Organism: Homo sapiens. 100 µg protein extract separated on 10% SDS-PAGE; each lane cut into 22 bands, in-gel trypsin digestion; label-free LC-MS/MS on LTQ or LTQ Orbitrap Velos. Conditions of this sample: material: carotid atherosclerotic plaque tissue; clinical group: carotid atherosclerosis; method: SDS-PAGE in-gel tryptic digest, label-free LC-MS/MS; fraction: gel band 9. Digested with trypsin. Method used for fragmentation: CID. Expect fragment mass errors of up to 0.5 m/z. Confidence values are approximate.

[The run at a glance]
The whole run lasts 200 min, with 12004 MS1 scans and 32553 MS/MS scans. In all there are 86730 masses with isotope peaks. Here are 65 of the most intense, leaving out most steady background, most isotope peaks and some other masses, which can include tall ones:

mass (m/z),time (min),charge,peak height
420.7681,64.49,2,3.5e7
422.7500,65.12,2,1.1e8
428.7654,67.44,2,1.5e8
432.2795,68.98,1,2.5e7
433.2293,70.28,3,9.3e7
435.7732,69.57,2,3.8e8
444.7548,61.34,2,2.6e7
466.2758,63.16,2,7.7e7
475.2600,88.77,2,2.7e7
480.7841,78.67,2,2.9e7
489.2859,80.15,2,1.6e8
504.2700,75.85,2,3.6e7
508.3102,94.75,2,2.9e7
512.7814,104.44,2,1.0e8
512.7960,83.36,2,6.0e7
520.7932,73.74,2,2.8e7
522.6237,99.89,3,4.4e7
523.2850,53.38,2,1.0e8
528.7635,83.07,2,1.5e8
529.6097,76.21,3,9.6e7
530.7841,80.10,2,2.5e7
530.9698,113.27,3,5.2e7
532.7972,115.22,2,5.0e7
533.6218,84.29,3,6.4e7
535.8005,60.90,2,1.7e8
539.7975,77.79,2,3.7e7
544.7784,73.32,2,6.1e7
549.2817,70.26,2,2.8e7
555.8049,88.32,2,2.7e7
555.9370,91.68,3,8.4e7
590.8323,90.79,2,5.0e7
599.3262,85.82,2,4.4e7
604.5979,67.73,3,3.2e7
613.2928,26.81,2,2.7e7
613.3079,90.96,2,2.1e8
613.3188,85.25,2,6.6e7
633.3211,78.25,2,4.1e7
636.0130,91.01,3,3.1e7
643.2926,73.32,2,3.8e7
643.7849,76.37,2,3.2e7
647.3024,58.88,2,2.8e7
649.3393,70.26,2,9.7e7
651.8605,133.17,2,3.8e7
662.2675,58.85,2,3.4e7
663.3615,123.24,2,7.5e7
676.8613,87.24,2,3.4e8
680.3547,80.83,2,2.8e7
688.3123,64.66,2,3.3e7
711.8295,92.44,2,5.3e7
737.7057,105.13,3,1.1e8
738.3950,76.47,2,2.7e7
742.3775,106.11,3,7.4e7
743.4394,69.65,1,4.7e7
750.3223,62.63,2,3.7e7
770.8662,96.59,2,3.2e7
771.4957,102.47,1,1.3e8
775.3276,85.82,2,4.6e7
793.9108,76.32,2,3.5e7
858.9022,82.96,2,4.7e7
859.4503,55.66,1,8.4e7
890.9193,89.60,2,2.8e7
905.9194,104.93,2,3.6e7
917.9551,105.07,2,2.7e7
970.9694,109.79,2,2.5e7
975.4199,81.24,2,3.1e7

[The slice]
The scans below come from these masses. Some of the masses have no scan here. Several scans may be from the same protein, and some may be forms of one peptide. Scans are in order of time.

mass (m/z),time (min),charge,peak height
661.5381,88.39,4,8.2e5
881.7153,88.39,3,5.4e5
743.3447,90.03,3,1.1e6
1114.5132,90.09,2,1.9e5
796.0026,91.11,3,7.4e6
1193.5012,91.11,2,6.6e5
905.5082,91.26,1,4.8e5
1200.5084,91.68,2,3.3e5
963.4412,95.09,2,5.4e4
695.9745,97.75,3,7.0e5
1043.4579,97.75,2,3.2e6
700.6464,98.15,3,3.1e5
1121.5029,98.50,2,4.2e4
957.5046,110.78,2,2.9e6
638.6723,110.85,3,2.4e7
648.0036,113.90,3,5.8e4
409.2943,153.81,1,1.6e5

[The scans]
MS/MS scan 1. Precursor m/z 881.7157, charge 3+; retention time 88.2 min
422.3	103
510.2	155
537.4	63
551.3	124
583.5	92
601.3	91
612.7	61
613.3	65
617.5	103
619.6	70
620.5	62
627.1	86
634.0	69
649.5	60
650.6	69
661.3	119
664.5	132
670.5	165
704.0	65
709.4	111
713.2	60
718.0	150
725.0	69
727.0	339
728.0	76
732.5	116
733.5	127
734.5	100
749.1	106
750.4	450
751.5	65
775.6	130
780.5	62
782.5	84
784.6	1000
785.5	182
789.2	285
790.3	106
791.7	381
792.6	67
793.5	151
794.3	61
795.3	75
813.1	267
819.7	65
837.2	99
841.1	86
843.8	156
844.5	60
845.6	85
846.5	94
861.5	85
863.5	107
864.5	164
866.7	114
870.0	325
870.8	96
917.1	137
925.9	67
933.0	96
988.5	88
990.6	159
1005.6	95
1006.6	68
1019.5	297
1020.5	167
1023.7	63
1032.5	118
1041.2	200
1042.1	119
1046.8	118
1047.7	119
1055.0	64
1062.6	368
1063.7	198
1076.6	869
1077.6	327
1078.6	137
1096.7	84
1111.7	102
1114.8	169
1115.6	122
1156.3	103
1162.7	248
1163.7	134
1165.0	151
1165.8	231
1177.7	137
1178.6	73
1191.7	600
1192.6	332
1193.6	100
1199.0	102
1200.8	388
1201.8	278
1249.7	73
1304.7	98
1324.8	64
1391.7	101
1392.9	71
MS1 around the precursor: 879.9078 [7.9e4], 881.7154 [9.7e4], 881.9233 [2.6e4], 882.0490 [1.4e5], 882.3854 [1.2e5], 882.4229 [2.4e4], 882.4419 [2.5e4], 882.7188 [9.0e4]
Explained peaks:
422.3 y3
551.3 y4
664.5 y5
793.5 y6
1019.5 y8
1076.6 y9
1191.7 y10
1304.7 y11
1391.7 y12
1041.2 y18^2
1114.8 y19^2
1165.0 y20^2
1200.8 y21^2
780.5 b7
1032.5 b9
627.1 b11^2
670.5 b12^2
727.0 b13^2
784.6 b14^2
813.1 b15^2
861.5 b16^2
925.9 b17^2
990.6 b18^2
1111.7 b20^2
718.0 b13-H2O^2
794.3 y6 M+1
1020.5 y8 M+1
1077.6 y9 M+1
1192.6 y10 M+1
1392.9 y12 M+1
Call: DKATFGC(+57.02)HDGYSLDGPEEIEC(+71.04)TK
Probability correct: 70%

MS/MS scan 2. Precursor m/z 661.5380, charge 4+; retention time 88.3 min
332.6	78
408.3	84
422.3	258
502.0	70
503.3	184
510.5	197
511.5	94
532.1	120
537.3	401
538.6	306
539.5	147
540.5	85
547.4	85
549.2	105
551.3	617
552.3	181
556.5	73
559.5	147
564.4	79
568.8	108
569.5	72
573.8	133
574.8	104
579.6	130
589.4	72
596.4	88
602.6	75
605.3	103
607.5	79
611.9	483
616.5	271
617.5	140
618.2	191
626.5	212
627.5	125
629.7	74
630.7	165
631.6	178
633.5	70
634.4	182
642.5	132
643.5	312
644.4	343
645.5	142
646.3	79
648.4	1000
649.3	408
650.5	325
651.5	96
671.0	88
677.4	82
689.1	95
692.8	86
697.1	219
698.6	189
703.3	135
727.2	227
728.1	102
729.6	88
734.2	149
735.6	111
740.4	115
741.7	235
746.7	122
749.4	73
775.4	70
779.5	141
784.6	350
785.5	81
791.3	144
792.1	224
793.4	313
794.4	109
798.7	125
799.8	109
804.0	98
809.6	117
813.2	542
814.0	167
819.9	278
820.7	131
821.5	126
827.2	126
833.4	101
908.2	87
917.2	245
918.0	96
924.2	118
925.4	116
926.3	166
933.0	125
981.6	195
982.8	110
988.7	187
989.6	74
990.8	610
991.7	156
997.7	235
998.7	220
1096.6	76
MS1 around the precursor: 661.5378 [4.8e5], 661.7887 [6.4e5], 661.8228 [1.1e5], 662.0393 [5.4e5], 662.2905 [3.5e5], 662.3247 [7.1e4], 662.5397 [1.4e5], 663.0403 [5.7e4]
Explained peaks: no assignments
Call: no confident match

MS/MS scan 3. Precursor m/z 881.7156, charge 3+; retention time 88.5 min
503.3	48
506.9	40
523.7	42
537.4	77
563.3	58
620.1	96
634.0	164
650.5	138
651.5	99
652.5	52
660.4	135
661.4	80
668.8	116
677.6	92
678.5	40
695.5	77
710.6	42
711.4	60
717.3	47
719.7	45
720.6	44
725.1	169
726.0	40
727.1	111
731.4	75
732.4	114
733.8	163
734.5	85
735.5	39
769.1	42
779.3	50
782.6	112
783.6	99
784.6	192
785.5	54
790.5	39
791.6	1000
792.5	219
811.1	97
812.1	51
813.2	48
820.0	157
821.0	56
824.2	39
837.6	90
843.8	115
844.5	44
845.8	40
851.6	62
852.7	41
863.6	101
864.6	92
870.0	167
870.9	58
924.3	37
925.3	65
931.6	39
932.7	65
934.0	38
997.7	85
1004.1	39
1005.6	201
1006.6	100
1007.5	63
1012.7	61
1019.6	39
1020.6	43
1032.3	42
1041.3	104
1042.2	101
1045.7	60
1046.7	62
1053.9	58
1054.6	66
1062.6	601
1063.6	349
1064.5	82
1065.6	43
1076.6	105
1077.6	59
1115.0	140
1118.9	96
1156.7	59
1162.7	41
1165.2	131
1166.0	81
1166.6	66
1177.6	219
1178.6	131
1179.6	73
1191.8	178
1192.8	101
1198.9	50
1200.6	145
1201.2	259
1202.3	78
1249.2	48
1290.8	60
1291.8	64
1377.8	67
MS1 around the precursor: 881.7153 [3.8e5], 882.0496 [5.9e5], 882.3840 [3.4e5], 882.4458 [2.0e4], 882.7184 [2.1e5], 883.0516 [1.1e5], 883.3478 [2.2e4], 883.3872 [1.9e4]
Explained peaks:
537.4 y4
650.5 y5
779.3 y6
1005.6 y8
1062.6 y9
1177.6 y10
1290.8 y11
1377.8 y12
1041.3 y18^2
1115.0 y19^2
1165.2 y20^2
1200.6 y21^2
843.8 y22^3
563.3 b5
931.6 b8
1046.7 b9
634.0 b11^2
677.6 b12^2
733.8 b13^2
791.6 b14^2
820.0 b15^2
997.7 b18^2
1118.9 b20^2
1249.2 b22^2
1191.8 y21-H2O^2
725.1 b13-H2O^2
782.6 b14-H2O^2
811.1 b15-H2O^2
1006.6 y8 M+1
1063.6 y9 M+1
1178.6 y10 M+1
Call: DKATFGC(+71.04)HDGYSLDGPEEIEC(+57.02)TK
Probability correct: 90%

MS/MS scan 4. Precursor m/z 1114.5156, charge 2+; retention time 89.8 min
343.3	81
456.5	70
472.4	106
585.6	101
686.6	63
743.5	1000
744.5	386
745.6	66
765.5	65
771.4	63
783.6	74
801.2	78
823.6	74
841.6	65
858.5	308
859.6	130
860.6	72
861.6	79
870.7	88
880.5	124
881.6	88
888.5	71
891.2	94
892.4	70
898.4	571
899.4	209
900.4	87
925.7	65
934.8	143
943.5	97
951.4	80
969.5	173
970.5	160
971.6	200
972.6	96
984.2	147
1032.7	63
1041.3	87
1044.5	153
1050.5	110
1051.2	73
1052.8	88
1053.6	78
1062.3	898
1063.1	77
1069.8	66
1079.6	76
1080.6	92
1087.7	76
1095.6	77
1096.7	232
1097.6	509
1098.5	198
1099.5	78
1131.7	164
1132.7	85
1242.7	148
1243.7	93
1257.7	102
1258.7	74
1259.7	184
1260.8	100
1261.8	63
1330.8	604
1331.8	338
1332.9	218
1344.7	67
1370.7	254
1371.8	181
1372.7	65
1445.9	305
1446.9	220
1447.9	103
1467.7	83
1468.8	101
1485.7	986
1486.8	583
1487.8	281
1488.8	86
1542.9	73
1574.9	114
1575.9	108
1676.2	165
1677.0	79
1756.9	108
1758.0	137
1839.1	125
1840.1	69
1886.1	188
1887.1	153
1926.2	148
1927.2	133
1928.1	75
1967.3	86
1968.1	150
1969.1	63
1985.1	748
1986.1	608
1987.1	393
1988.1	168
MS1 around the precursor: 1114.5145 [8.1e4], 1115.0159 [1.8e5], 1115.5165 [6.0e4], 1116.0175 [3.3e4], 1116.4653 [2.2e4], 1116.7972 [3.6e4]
Explained peaks:
343.3 y3
472.4 y4
585.6 y5
686.6 y6
743.5 y7
858.5 y8
971.6 y9
1131.7 y10
1259.7 y11
1330.8 y12
1445.9 y13
1574.9 y14
1839.1 y16
783.6 b6
898.4 b7
969.5 b8
1097.6 b9
1370.7 b11
1485.7 b12
1756.9 b15
943.5 b16^2
1985.1 b17
841.6 y8-NH3
1242.7 y11-NH3
765.5 b6-H2O
880.5 b7-H2O
951.4 b8-H2O
1079.6 b9-H2O
1080.6 b9-NH3
1467.7 b12-H2O
744.5 y7 M+1
859.6 y8 M+1
881.6 b7-H2O M+1
899.4 b7 M+1
972.6 y9 M+1
1098.5 b9 M+1
1132.7 y10 M+1
1243.7 y11-NH3 M+1
1260.8 y11 M+1
1331.8 y12 M+1
1371.8 b11 M+1
1446.9 y13 M+1
1486.8 b12 M+1
1575.9 y14 M+1
1758.0 b15 M+1
1840.1 y16 M+1
1986.1 b17 M+1
Call: K(+14.02)C(+57.02)SYTEDAQC(+57.02)IDGTIEVPK
Probability correct: 50%
Lower-ranked matches: KC(+57.02)SYTE(+14.02)DAQC(+57.02)IDGTIEVPK 30%
The site of the modification is ambiguous.

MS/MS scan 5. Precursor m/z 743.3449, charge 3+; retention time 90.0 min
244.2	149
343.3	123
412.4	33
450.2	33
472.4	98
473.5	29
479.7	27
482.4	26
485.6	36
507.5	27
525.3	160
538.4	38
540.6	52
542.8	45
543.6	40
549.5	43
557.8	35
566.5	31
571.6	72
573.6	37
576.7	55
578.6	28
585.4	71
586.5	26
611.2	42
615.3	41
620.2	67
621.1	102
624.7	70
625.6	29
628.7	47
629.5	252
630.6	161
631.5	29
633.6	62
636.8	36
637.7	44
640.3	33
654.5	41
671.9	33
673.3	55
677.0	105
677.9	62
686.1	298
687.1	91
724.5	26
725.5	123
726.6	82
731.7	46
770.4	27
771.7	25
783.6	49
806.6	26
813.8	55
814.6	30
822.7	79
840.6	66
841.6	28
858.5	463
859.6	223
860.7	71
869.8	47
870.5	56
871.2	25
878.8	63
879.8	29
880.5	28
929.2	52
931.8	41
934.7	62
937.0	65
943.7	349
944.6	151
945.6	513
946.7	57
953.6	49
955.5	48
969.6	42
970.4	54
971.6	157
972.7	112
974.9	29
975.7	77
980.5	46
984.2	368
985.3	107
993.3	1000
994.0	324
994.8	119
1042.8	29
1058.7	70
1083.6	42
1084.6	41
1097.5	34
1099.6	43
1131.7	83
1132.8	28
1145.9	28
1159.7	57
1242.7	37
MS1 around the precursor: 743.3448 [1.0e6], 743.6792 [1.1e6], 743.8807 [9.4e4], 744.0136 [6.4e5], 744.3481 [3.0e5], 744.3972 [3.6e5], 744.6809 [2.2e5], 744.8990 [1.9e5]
Explained peaks:
244.2 y2
343.3 y3
472.4 y4
585.4 y5
858.5 y8
971.6 y9
1131.7 y10
566.5 y10^2
640.3 b5
1097.5 b9
629.5 b10^2
686.1 b11^2
943.7 b16^2
993.3 b17^2
725.5 y7-H2O
677.0 b11-H2O^2
984.2 b17-H2O^2
473.5 y4 M+1
586.5 y5 M+1
859.6 y8 M+1
972.7 y9 M+1
1132.8 y10 M+1
Call: KC(+57.02)SYTE(+14.02)DAQC(+57.02)IDGTIEVPK
Probability correct: 50%
Lower-ranked matches: KC(+57.02)SYTED(+14.02)AQC(+57.02)IDGTIEVPK 30%; K(+14.02)C(+57.02)SYTEDAQC(+57.02)IDGTIEVPK 5%
The site of the modification is ambiguous.

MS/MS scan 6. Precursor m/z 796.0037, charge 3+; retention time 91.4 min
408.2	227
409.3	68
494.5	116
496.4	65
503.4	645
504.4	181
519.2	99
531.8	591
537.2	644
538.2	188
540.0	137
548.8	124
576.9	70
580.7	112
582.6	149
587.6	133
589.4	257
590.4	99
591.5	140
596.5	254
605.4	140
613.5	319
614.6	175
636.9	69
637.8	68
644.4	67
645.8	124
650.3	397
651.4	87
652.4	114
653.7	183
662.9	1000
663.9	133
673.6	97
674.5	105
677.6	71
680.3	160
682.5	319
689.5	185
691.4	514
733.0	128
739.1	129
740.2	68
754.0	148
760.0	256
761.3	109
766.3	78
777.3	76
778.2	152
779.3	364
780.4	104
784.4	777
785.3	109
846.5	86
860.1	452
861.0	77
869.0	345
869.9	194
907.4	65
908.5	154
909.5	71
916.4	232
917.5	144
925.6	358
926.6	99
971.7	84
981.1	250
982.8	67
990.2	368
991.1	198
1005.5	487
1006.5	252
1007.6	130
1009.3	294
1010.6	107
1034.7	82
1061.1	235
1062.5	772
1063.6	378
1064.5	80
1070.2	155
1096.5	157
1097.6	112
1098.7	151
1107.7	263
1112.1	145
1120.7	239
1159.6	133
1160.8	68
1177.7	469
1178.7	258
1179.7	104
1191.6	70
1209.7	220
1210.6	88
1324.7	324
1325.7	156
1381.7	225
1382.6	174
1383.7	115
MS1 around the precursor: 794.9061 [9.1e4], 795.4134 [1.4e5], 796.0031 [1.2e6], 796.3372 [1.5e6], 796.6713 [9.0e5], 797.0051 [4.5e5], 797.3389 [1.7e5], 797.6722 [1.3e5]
Relative to scan 3, the neutral mass is about 257.14 Da lighter. Shared peaks include that scan's y5, y6, y8, y9 and y10. Shifted by that mass, divided by the ion's charge: scan 3's b12^2 to 548.8 (b10^2 here), b13^2 to 605.4 (b11^2 here), b14^2 to 662.9 (b12^2 here), b15^2 to 691.4 (b13^2 here), b18^2 to 869.0 (b16^2 here).
Explained peaks:
408.2 y3
650.3 y5
779.3 y6
908.5 y7
1005.5 y8
503.4 y8^2
1062.5 y9
531.8 y9^2
1177.7 y10
589.4 y10^2
645.8 y11^2
689.5 y12^2
1107.7 y19^2
846.5 b8
1009.3 b9
1096.5 b10
548.8 b10^2
1209.7 b11
605.4 b11^2
1324.7 b12
662.9 b12^2
1381.7 b13
691.4 b13^2
869.0 b16^2
990.2 b18^2
1070.2 b19^2
1120.7 b20^2
636.9 y11-H2O^2
1191.6 b11-H2O
596.5 b11-H2O^2
682.5 b13-H2O^2
860.1 b16-H2O^2
1061.1 b19-H2O^2
519.2 b5-H2O or y4-H2O
537.2 y4 or b5
761.3 y6-H2O or a7
925.6 y16^2 or b17^2
409.3 y3 M+1
651.4 y5 M+1
780.4 y6 M+1
909.5 y7 M+1
1006.5 y8 M+1
1063.6 y9 M+1
1097.6 b10 M+1
1178.7 y10 M+1
1210.6 b11 M+1
1325.7 b12 M+1
1382.6 b13 M+1
Call: ATFGC(+57.02)HDGYSLDGPEEIEC(+57.02)TK
Probability correct: 99%

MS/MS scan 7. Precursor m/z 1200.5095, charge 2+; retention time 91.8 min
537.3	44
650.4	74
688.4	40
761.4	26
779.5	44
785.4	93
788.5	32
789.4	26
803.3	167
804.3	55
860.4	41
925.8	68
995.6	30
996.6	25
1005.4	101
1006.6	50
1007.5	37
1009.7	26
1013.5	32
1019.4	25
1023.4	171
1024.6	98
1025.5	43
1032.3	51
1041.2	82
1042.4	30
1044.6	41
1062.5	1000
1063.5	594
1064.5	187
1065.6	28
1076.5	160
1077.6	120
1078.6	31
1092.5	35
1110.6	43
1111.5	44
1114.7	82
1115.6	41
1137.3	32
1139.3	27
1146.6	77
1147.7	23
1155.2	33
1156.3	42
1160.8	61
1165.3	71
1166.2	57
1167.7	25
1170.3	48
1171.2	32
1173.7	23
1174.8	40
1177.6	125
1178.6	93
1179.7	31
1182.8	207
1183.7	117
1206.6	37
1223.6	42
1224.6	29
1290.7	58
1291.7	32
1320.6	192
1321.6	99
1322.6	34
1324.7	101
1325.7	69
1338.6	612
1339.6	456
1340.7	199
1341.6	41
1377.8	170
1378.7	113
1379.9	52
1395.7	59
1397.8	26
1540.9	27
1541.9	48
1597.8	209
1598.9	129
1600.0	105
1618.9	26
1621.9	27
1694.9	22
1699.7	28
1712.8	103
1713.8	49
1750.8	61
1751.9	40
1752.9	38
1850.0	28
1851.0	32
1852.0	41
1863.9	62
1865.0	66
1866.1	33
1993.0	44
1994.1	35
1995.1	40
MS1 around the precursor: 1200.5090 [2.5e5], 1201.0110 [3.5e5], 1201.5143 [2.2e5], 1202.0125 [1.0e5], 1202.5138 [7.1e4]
Against scan 6, this peptide measures about 14.02 Da heavier. Recurring here: scan 6's y5, y6, y9 and y10. Moved by the same mass: that scan's b8 to 860.4, b9 to 1023.4, b10 to 1110.6, b11 to 1223.6, b12 to 1338.6.
Explained peaks:
537.3 y4
650.4 y5
779.5 y6
1062.5 y9
1177.6 y10
1290.7 y11
1377.8 y12
1597.8 y14
1712.8 y15
1041.2 y18^2
1114.7 y19^2
688.4 b6
803.3 b7
860.4 b8
1023.4 b9
1110.6 b10
1223.6 b11
1338.6 b12
1395.7 b13
1750.8 b16
1863.9 b17
761.4 y6-H2O
1044.6 y9-H2O
785.4 b7-H2O
1092.5 b10-H2O
1320.6 b12-H2O
1005.4 b9-H2O or y8
804.3 b7 M+1
1024.6 b9 M+1
1063.5 y9 M+1
1178.6 y10 M+1
1224.6 b11 M+1
1291.7 y11 M+1
1321.6 b12-H2O M+1
1339.6 b12 M+1
1378.7 y12 M+1
1598.9 y14 M+1
1713.8 y15 M+1
1751.9 b16 M+1
1865.0 b17 M+1
Call: ATFGC(+71.04)HDGYSLDGPEEIEC(+57.02)TK
Probability correct: 70%

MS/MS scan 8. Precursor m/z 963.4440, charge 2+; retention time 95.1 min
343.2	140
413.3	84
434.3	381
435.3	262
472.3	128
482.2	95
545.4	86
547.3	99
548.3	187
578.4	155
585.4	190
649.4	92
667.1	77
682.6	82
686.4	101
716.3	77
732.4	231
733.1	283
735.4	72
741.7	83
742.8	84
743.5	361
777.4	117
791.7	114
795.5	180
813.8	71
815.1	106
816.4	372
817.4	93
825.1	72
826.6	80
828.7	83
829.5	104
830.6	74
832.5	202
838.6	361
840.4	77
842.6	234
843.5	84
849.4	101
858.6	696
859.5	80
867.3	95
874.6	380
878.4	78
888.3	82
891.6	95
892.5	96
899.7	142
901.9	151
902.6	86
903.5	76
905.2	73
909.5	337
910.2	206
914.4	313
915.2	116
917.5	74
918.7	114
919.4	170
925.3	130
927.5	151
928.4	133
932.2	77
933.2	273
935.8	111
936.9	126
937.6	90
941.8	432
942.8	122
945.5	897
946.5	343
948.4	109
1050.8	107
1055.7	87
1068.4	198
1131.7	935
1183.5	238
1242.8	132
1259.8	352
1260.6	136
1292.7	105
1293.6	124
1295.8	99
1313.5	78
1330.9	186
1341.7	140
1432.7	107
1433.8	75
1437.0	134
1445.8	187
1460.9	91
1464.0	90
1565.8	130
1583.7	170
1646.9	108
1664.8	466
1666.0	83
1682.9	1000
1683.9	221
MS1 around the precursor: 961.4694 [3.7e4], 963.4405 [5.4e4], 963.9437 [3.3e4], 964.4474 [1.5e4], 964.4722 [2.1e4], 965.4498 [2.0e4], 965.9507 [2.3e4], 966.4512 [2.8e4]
Explained peaks:
343.2 y3
472.3 y4
585.4 y5
686.4 y6
743.5 y7
858.6 y8
1131.7 y10
1259.8 y11
1445.8 y13
838.6 y15^2
795.5 b7
1183.5 b10
1341.7 b12
1583.7 b14
1682.9 b15
578.4 b5-H2O
649.4 b6-H2O
777.4 b7-H2O
1565.8 b14-H2O
1664.8 b15-H2O
859.5 y8 M+1
1666.0 b15-H2O M+1
1683.9 b15 M+1
Call: SYTEDAQC(+57.02)IDGTIEVPK
Probability correct: 99%

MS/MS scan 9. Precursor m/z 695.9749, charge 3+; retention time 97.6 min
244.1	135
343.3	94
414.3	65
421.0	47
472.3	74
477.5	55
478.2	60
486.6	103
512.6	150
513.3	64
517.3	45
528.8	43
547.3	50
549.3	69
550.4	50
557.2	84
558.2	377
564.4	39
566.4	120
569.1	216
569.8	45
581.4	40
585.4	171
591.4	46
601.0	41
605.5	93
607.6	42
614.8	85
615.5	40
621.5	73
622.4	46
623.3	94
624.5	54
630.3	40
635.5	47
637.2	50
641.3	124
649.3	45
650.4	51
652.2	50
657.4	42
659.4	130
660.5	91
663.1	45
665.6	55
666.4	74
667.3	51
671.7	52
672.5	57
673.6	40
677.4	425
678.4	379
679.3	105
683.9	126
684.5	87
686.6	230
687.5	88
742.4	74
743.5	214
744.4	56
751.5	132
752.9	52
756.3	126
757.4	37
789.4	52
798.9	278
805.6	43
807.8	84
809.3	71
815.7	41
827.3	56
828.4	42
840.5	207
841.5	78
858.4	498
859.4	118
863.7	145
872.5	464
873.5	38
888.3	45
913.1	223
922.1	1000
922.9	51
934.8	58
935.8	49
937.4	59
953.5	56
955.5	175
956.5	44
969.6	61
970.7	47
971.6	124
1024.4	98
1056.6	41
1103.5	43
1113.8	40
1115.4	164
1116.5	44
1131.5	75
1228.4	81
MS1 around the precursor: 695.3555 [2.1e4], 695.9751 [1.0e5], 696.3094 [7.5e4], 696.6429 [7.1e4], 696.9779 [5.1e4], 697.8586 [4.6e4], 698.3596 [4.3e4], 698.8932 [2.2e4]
Relative to scan 8, the neutral mass is about 160.03 Da heavier. Recurring here: that scan's y3, y4, y5, y6, y7, y8 and y10. Shifted by that mass: that scan's b7 to 955.5 (b8 here).
Explained peaks:
244.1 y2
343.3 y3
472.3 y4
585.4 y5
686.6 y6
743.5 y7
858.4 y8
971.6 y9
486.6 y9^2
1131.5 y10
566.4 y10^2
641.3 b5
756.3 b6
827.3 b7
955.5 b8
1115.4 b9
558.2 b9^2
1228.4 b10
614.8 b10^2
751.5 b13^2
807.8 b14^2
872.5 b15^2
922.1 b16^2
840.5 y8-H2O
623.3 b5-H2O
809.3 b7-H2O
937.4 b8-H2O
798.9 b14-H2O^2
913.1 b16-H2O^2
687.5 y6 M+1
744.4 y7 M+1
757.4 b6 M+1
859.4 y8 M+1
956.5 b8 M+1
1116.5 b9 M+1
Call: C(+57.02)SYTEDAQC(+57.02)IDGTIEVPK
Probability correct: 99%

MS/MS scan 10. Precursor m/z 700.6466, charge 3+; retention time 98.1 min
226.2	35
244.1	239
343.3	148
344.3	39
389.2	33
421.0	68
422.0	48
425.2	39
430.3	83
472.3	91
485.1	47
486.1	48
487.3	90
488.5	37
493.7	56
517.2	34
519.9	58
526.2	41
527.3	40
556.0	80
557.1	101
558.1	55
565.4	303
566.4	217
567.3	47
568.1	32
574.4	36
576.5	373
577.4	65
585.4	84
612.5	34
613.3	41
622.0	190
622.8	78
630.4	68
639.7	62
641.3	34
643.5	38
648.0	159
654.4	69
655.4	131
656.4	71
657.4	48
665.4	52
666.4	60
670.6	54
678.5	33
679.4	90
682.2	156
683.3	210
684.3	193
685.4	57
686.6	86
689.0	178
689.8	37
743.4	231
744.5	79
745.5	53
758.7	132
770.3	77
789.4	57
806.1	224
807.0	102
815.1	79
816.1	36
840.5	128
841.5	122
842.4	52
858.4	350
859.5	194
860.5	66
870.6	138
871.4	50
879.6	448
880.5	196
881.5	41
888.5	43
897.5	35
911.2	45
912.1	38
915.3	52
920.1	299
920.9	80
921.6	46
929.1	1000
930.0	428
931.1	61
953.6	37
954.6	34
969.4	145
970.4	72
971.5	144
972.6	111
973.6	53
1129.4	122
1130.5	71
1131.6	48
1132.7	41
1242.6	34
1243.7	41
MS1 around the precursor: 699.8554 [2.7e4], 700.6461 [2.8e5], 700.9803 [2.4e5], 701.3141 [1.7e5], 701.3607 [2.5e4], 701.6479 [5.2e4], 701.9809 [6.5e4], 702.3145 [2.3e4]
Against scan 9, this peptide measures about 14.02 Da heavier. Recurring here: scan 9's y3, y4, y5, y7, y8 and y9. Shifted by that mass, divided by the ion's charge: that scan's b5 to 655.4, b6 to 770.3, b8 to 969.4, b9 to 1129.4, b9^2 to 565.4.
Explained peaks:
343.3 y3
472.3 y4
585.4 y5
743.4 y7
858.4 y8
971.5 y9
630.4 y11^2
425.2 b3
526.2 b4
655.4 b5
770.3 b6
969.4 b8
1129.4 b9
565.4 b9^2
679.4 b11^2
758.7 b13^2
879.6 b15^2
929.1 b16^2
840.5 y8-H2O
806.1 b14-H2O^2
244.1 y2 or b2-H2O
622.0 b10^2 or y11-NH3^2
920.1 y16^2 or b16-H2O^2
656.4 b5 M+1
744.5 y7 M+1
859.5 y8 M+1
970.4 b8 M+1
972.6 y9 M+1
1130.5 b9 M+1
Call: C(+71.04)SYTEDAQC(+57.02)IDGTIEVPK
Probability correct: 70%

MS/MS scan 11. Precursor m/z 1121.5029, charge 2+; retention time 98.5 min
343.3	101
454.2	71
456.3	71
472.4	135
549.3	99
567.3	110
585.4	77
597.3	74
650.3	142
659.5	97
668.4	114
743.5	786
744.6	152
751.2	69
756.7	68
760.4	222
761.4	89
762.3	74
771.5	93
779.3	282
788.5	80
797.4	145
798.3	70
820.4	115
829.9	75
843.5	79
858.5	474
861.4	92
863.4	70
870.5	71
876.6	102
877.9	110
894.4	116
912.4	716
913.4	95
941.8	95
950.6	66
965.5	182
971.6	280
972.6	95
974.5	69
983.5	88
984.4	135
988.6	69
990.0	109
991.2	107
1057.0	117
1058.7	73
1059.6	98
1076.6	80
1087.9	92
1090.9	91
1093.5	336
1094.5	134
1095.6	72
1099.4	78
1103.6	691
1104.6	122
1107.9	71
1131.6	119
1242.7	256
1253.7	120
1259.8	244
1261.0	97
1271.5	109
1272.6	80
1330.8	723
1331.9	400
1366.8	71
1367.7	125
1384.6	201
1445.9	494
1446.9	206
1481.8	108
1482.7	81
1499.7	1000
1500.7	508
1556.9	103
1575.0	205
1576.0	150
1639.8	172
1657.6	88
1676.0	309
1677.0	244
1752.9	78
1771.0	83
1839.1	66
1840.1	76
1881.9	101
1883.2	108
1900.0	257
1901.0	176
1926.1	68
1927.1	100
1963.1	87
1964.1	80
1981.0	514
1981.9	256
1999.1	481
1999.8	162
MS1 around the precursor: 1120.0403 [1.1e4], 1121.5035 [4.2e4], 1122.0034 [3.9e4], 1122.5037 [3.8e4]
Explained peaks:
343.3 y3
472.4 y4
585.4 y5
743.5 y7
858.5 y8
971.6 y9
1131.6 y10
1259.8 y11
1330.8 y12
1445.9 y13
1575.0 y14
1676.0 y15
1839.1 y16
1926.1 y17
567.3 b4
668.4 b5
797.4 b6
912.4 b7
983.5 b8
1271.5 b10
1384.6 b11
1499.7 b12
1657.6 b14
1771.0 b15
1900.0 b16
950.6 b16^2
1999.1 b17
1242.7 y11-NH3
549.3 b4-H2O
650.3 b5-H2O
779.3 b6-H2O
894.4 b7-H2O
965.5 b8-H2O
1093.5 b9-H2O
1253.7 b10-H2O
1366.8 b11-H2O
1367.7 b11-NH3
1481.8 b12-H2O
1639.8 b14-H2O
1752.9 b15-H2O
1881.9 b16-H2O
1981.0 b17-H2O
1556.9 b13 or y14-H2O
744.6 y7 M+1
798.3 b6 M+1
913.4 b7 M+1
972.6 y9 M+1
1272.6 b10 M+1
1331.9 y12 M+1
1446.9 y13 M+1
1500.7 b12 M+1
1576.0 y14 M+1
1677.0 y15 M+1
1840.1 y16 M+1
1901.0 b16 M+1
1927.1 y17 M+1
Call: K(+27.99)C(+57.02)SYTEDAQC(+57.02)IDGTIEVPK
Probability correct: 35%
Lower-ranked matches: (+27.99)-KC(+57.02)SYTEDAQC(+57.02)IDGTIEVPK 25%; KC(+57.02)S(+27.99)YTEDAQC(+57.02)IDGTIEVPK 25%
The site of the modification is ambiguous.

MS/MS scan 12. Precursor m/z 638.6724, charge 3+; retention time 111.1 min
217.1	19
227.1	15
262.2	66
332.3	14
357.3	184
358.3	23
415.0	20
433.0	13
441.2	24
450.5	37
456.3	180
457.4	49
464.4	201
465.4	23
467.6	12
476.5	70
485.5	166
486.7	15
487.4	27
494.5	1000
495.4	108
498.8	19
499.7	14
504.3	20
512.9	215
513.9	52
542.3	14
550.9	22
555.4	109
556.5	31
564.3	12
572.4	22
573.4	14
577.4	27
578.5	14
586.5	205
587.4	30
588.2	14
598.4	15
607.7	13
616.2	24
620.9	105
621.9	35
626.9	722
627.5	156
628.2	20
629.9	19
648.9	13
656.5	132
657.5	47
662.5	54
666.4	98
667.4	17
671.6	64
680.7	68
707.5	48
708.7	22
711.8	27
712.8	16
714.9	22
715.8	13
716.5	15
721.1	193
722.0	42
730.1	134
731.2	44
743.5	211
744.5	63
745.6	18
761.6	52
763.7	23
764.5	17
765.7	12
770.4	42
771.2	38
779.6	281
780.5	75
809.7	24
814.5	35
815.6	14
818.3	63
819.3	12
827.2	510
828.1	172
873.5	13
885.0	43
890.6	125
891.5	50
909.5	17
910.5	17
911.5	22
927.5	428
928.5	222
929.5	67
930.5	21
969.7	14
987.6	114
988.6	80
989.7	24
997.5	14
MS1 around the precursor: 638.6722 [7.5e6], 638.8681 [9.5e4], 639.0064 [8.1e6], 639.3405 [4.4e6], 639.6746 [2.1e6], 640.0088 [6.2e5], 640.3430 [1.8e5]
Explained peaks:
357.3 y3
456.3 y4
555.4 y5
656.5 y6
743.5 y7
890.6 y8
987.6 y9
494.5 y9^2
550.9 y10^2
827.2 y15^2
262.2 b2
487.4 b4
814.5 b7
927.5 b8
464.4 b8^2
512.9 b9^2
586.5 b10^2
730.1 b13^2
779.6 b14^2
485.5 y9-H2O^2
620.9 b11-H2O^2
721.1 b13-H2O^2
358.3 y3 M+1
457.4 y4 M+1
556.5 y5 M+1
657.5 y6 M+1
744.5 y7 M+1
815.6 b7 M+1
891.5 y8 M+1
928.5 b8 M+1
988.6 y9 M+1
Call: TC(+57.02)PKPDDLPFSTVVPLK
Probability correct: 99%

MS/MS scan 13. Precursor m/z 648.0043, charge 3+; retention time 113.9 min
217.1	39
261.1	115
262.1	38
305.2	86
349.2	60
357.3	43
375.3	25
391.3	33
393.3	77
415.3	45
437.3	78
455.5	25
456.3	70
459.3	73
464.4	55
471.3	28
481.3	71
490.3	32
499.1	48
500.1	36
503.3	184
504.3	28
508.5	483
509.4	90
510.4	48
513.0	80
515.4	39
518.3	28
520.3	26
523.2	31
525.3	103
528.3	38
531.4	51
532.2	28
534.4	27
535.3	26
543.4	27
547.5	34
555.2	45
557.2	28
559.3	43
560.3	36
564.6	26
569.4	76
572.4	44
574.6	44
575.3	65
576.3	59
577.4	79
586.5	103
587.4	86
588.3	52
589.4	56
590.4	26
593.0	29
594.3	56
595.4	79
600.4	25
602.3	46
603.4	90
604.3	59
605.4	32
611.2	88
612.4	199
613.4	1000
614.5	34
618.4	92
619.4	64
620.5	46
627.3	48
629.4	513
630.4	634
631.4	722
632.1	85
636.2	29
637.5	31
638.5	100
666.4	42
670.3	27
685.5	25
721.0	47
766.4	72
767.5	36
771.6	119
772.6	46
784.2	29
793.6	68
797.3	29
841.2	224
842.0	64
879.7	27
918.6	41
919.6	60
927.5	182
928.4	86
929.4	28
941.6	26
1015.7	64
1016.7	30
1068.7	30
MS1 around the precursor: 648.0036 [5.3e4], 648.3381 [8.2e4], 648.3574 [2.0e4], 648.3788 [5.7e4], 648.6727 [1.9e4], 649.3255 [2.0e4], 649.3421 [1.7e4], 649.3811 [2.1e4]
Against scan 12, this peptide measures about 28.00 Da heavier. Shared peaks include that scan's b8, b10^2, y3 and y4. Moved by the same mass, divided by the ion's charge: scan 12's y7 to 771.6, y8 to 918.6, y9 to 1015.7, y9^2 to 508.5, y15^2 to 841.2.
Explained peaks:
357.3 y3
456.3 y4
771.6 y7
918.6 y8
1015.7 y9
508.5 y9^2
841.2 y15^2
927.5 b8
586.5 b10^2
629.4 b11^2
613.4 y11-H2O^2
772.6 y7 M+1
928.4 b8 M+1
1016.7 y9 M+1
Call: TC(+57.02)PKPDDLPFST(+27.99)VVPLK
Probability correct: 55%
Lower-ranked matches: TC(+57.02)PKPDDLPFS(+27.99)TVVPLK 35%
The site of the modification is ambiguous.

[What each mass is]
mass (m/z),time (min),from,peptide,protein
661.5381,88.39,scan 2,no label,-
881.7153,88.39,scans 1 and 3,DKATFGC(+71.04)HDGYSLDGPEEIEC(+57.02)TK,APOH
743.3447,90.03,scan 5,KC(+57.02)SYTE(+14.02)DAQC(+57.02)IDGTIEVPK (site uncertain),APOH
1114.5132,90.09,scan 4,K(+14.02)C(+57.02)SYTEDAQC(+57.02)IDGTIEVPK (uncertain),"APOH, if the peptide is right"
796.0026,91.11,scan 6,ATFGC(+57.02)HDGYSLDGPEEIEC(+57.02)TK,APOH
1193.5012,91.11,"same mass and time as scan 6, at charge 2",ATFGC(+57.02)HDGYSLDGPEEIEC(+57.02)TK,APOH
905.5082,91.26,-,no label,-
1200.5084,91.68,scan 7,ATFGC(+71.04)HDGYSLDGPEEIEC(+57.02)TK (uncertain),"APOH, if the peptide is right"
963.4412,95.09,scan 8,SYTEDAQC(+57.02)IDGTIEVPK,APOH
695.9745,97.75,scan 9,C(+57.02)SYTEDAQC(+57.02)IDGTIEVPK,APOH
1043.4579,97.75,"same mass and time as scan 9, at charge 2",C(+57.02)SYTEDAQC(+57.02)IDGTIEVPK,APOH
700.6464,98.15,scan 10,C(+71.04)SYTEDAQC(+57.02)IDGTIEVPK (uncertain),"APOH, if the peptide is right"
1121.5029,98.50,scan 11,K(+27.99)C(+57.02)SYTEDAQC(+57.02)IDGTIEVPK (site uncertain),APOH
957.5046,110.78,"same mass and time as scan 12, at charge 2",TC(+57.02)PKPDDLPFSTVVPLK,APOH
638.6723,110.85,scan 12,TC(+57.02)PKPDDLPFSTVVPLK,APOH
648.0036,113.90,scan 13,TC(+57.02)PKPDDLPFST(+27.99)VVPLK (site uncertain),APOH
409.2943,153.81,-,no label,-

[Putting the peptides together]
- Scans 3, 5, 6, 8, 9, 11, 12 and 13: 6 peptides of Beta-2-glycoprotein 1 (APOH, P02749). These scans cover residues 22-38, 228-250 and 306-324 of its 345 residues. Scans 1, 4, 7 and 10 may belong here too.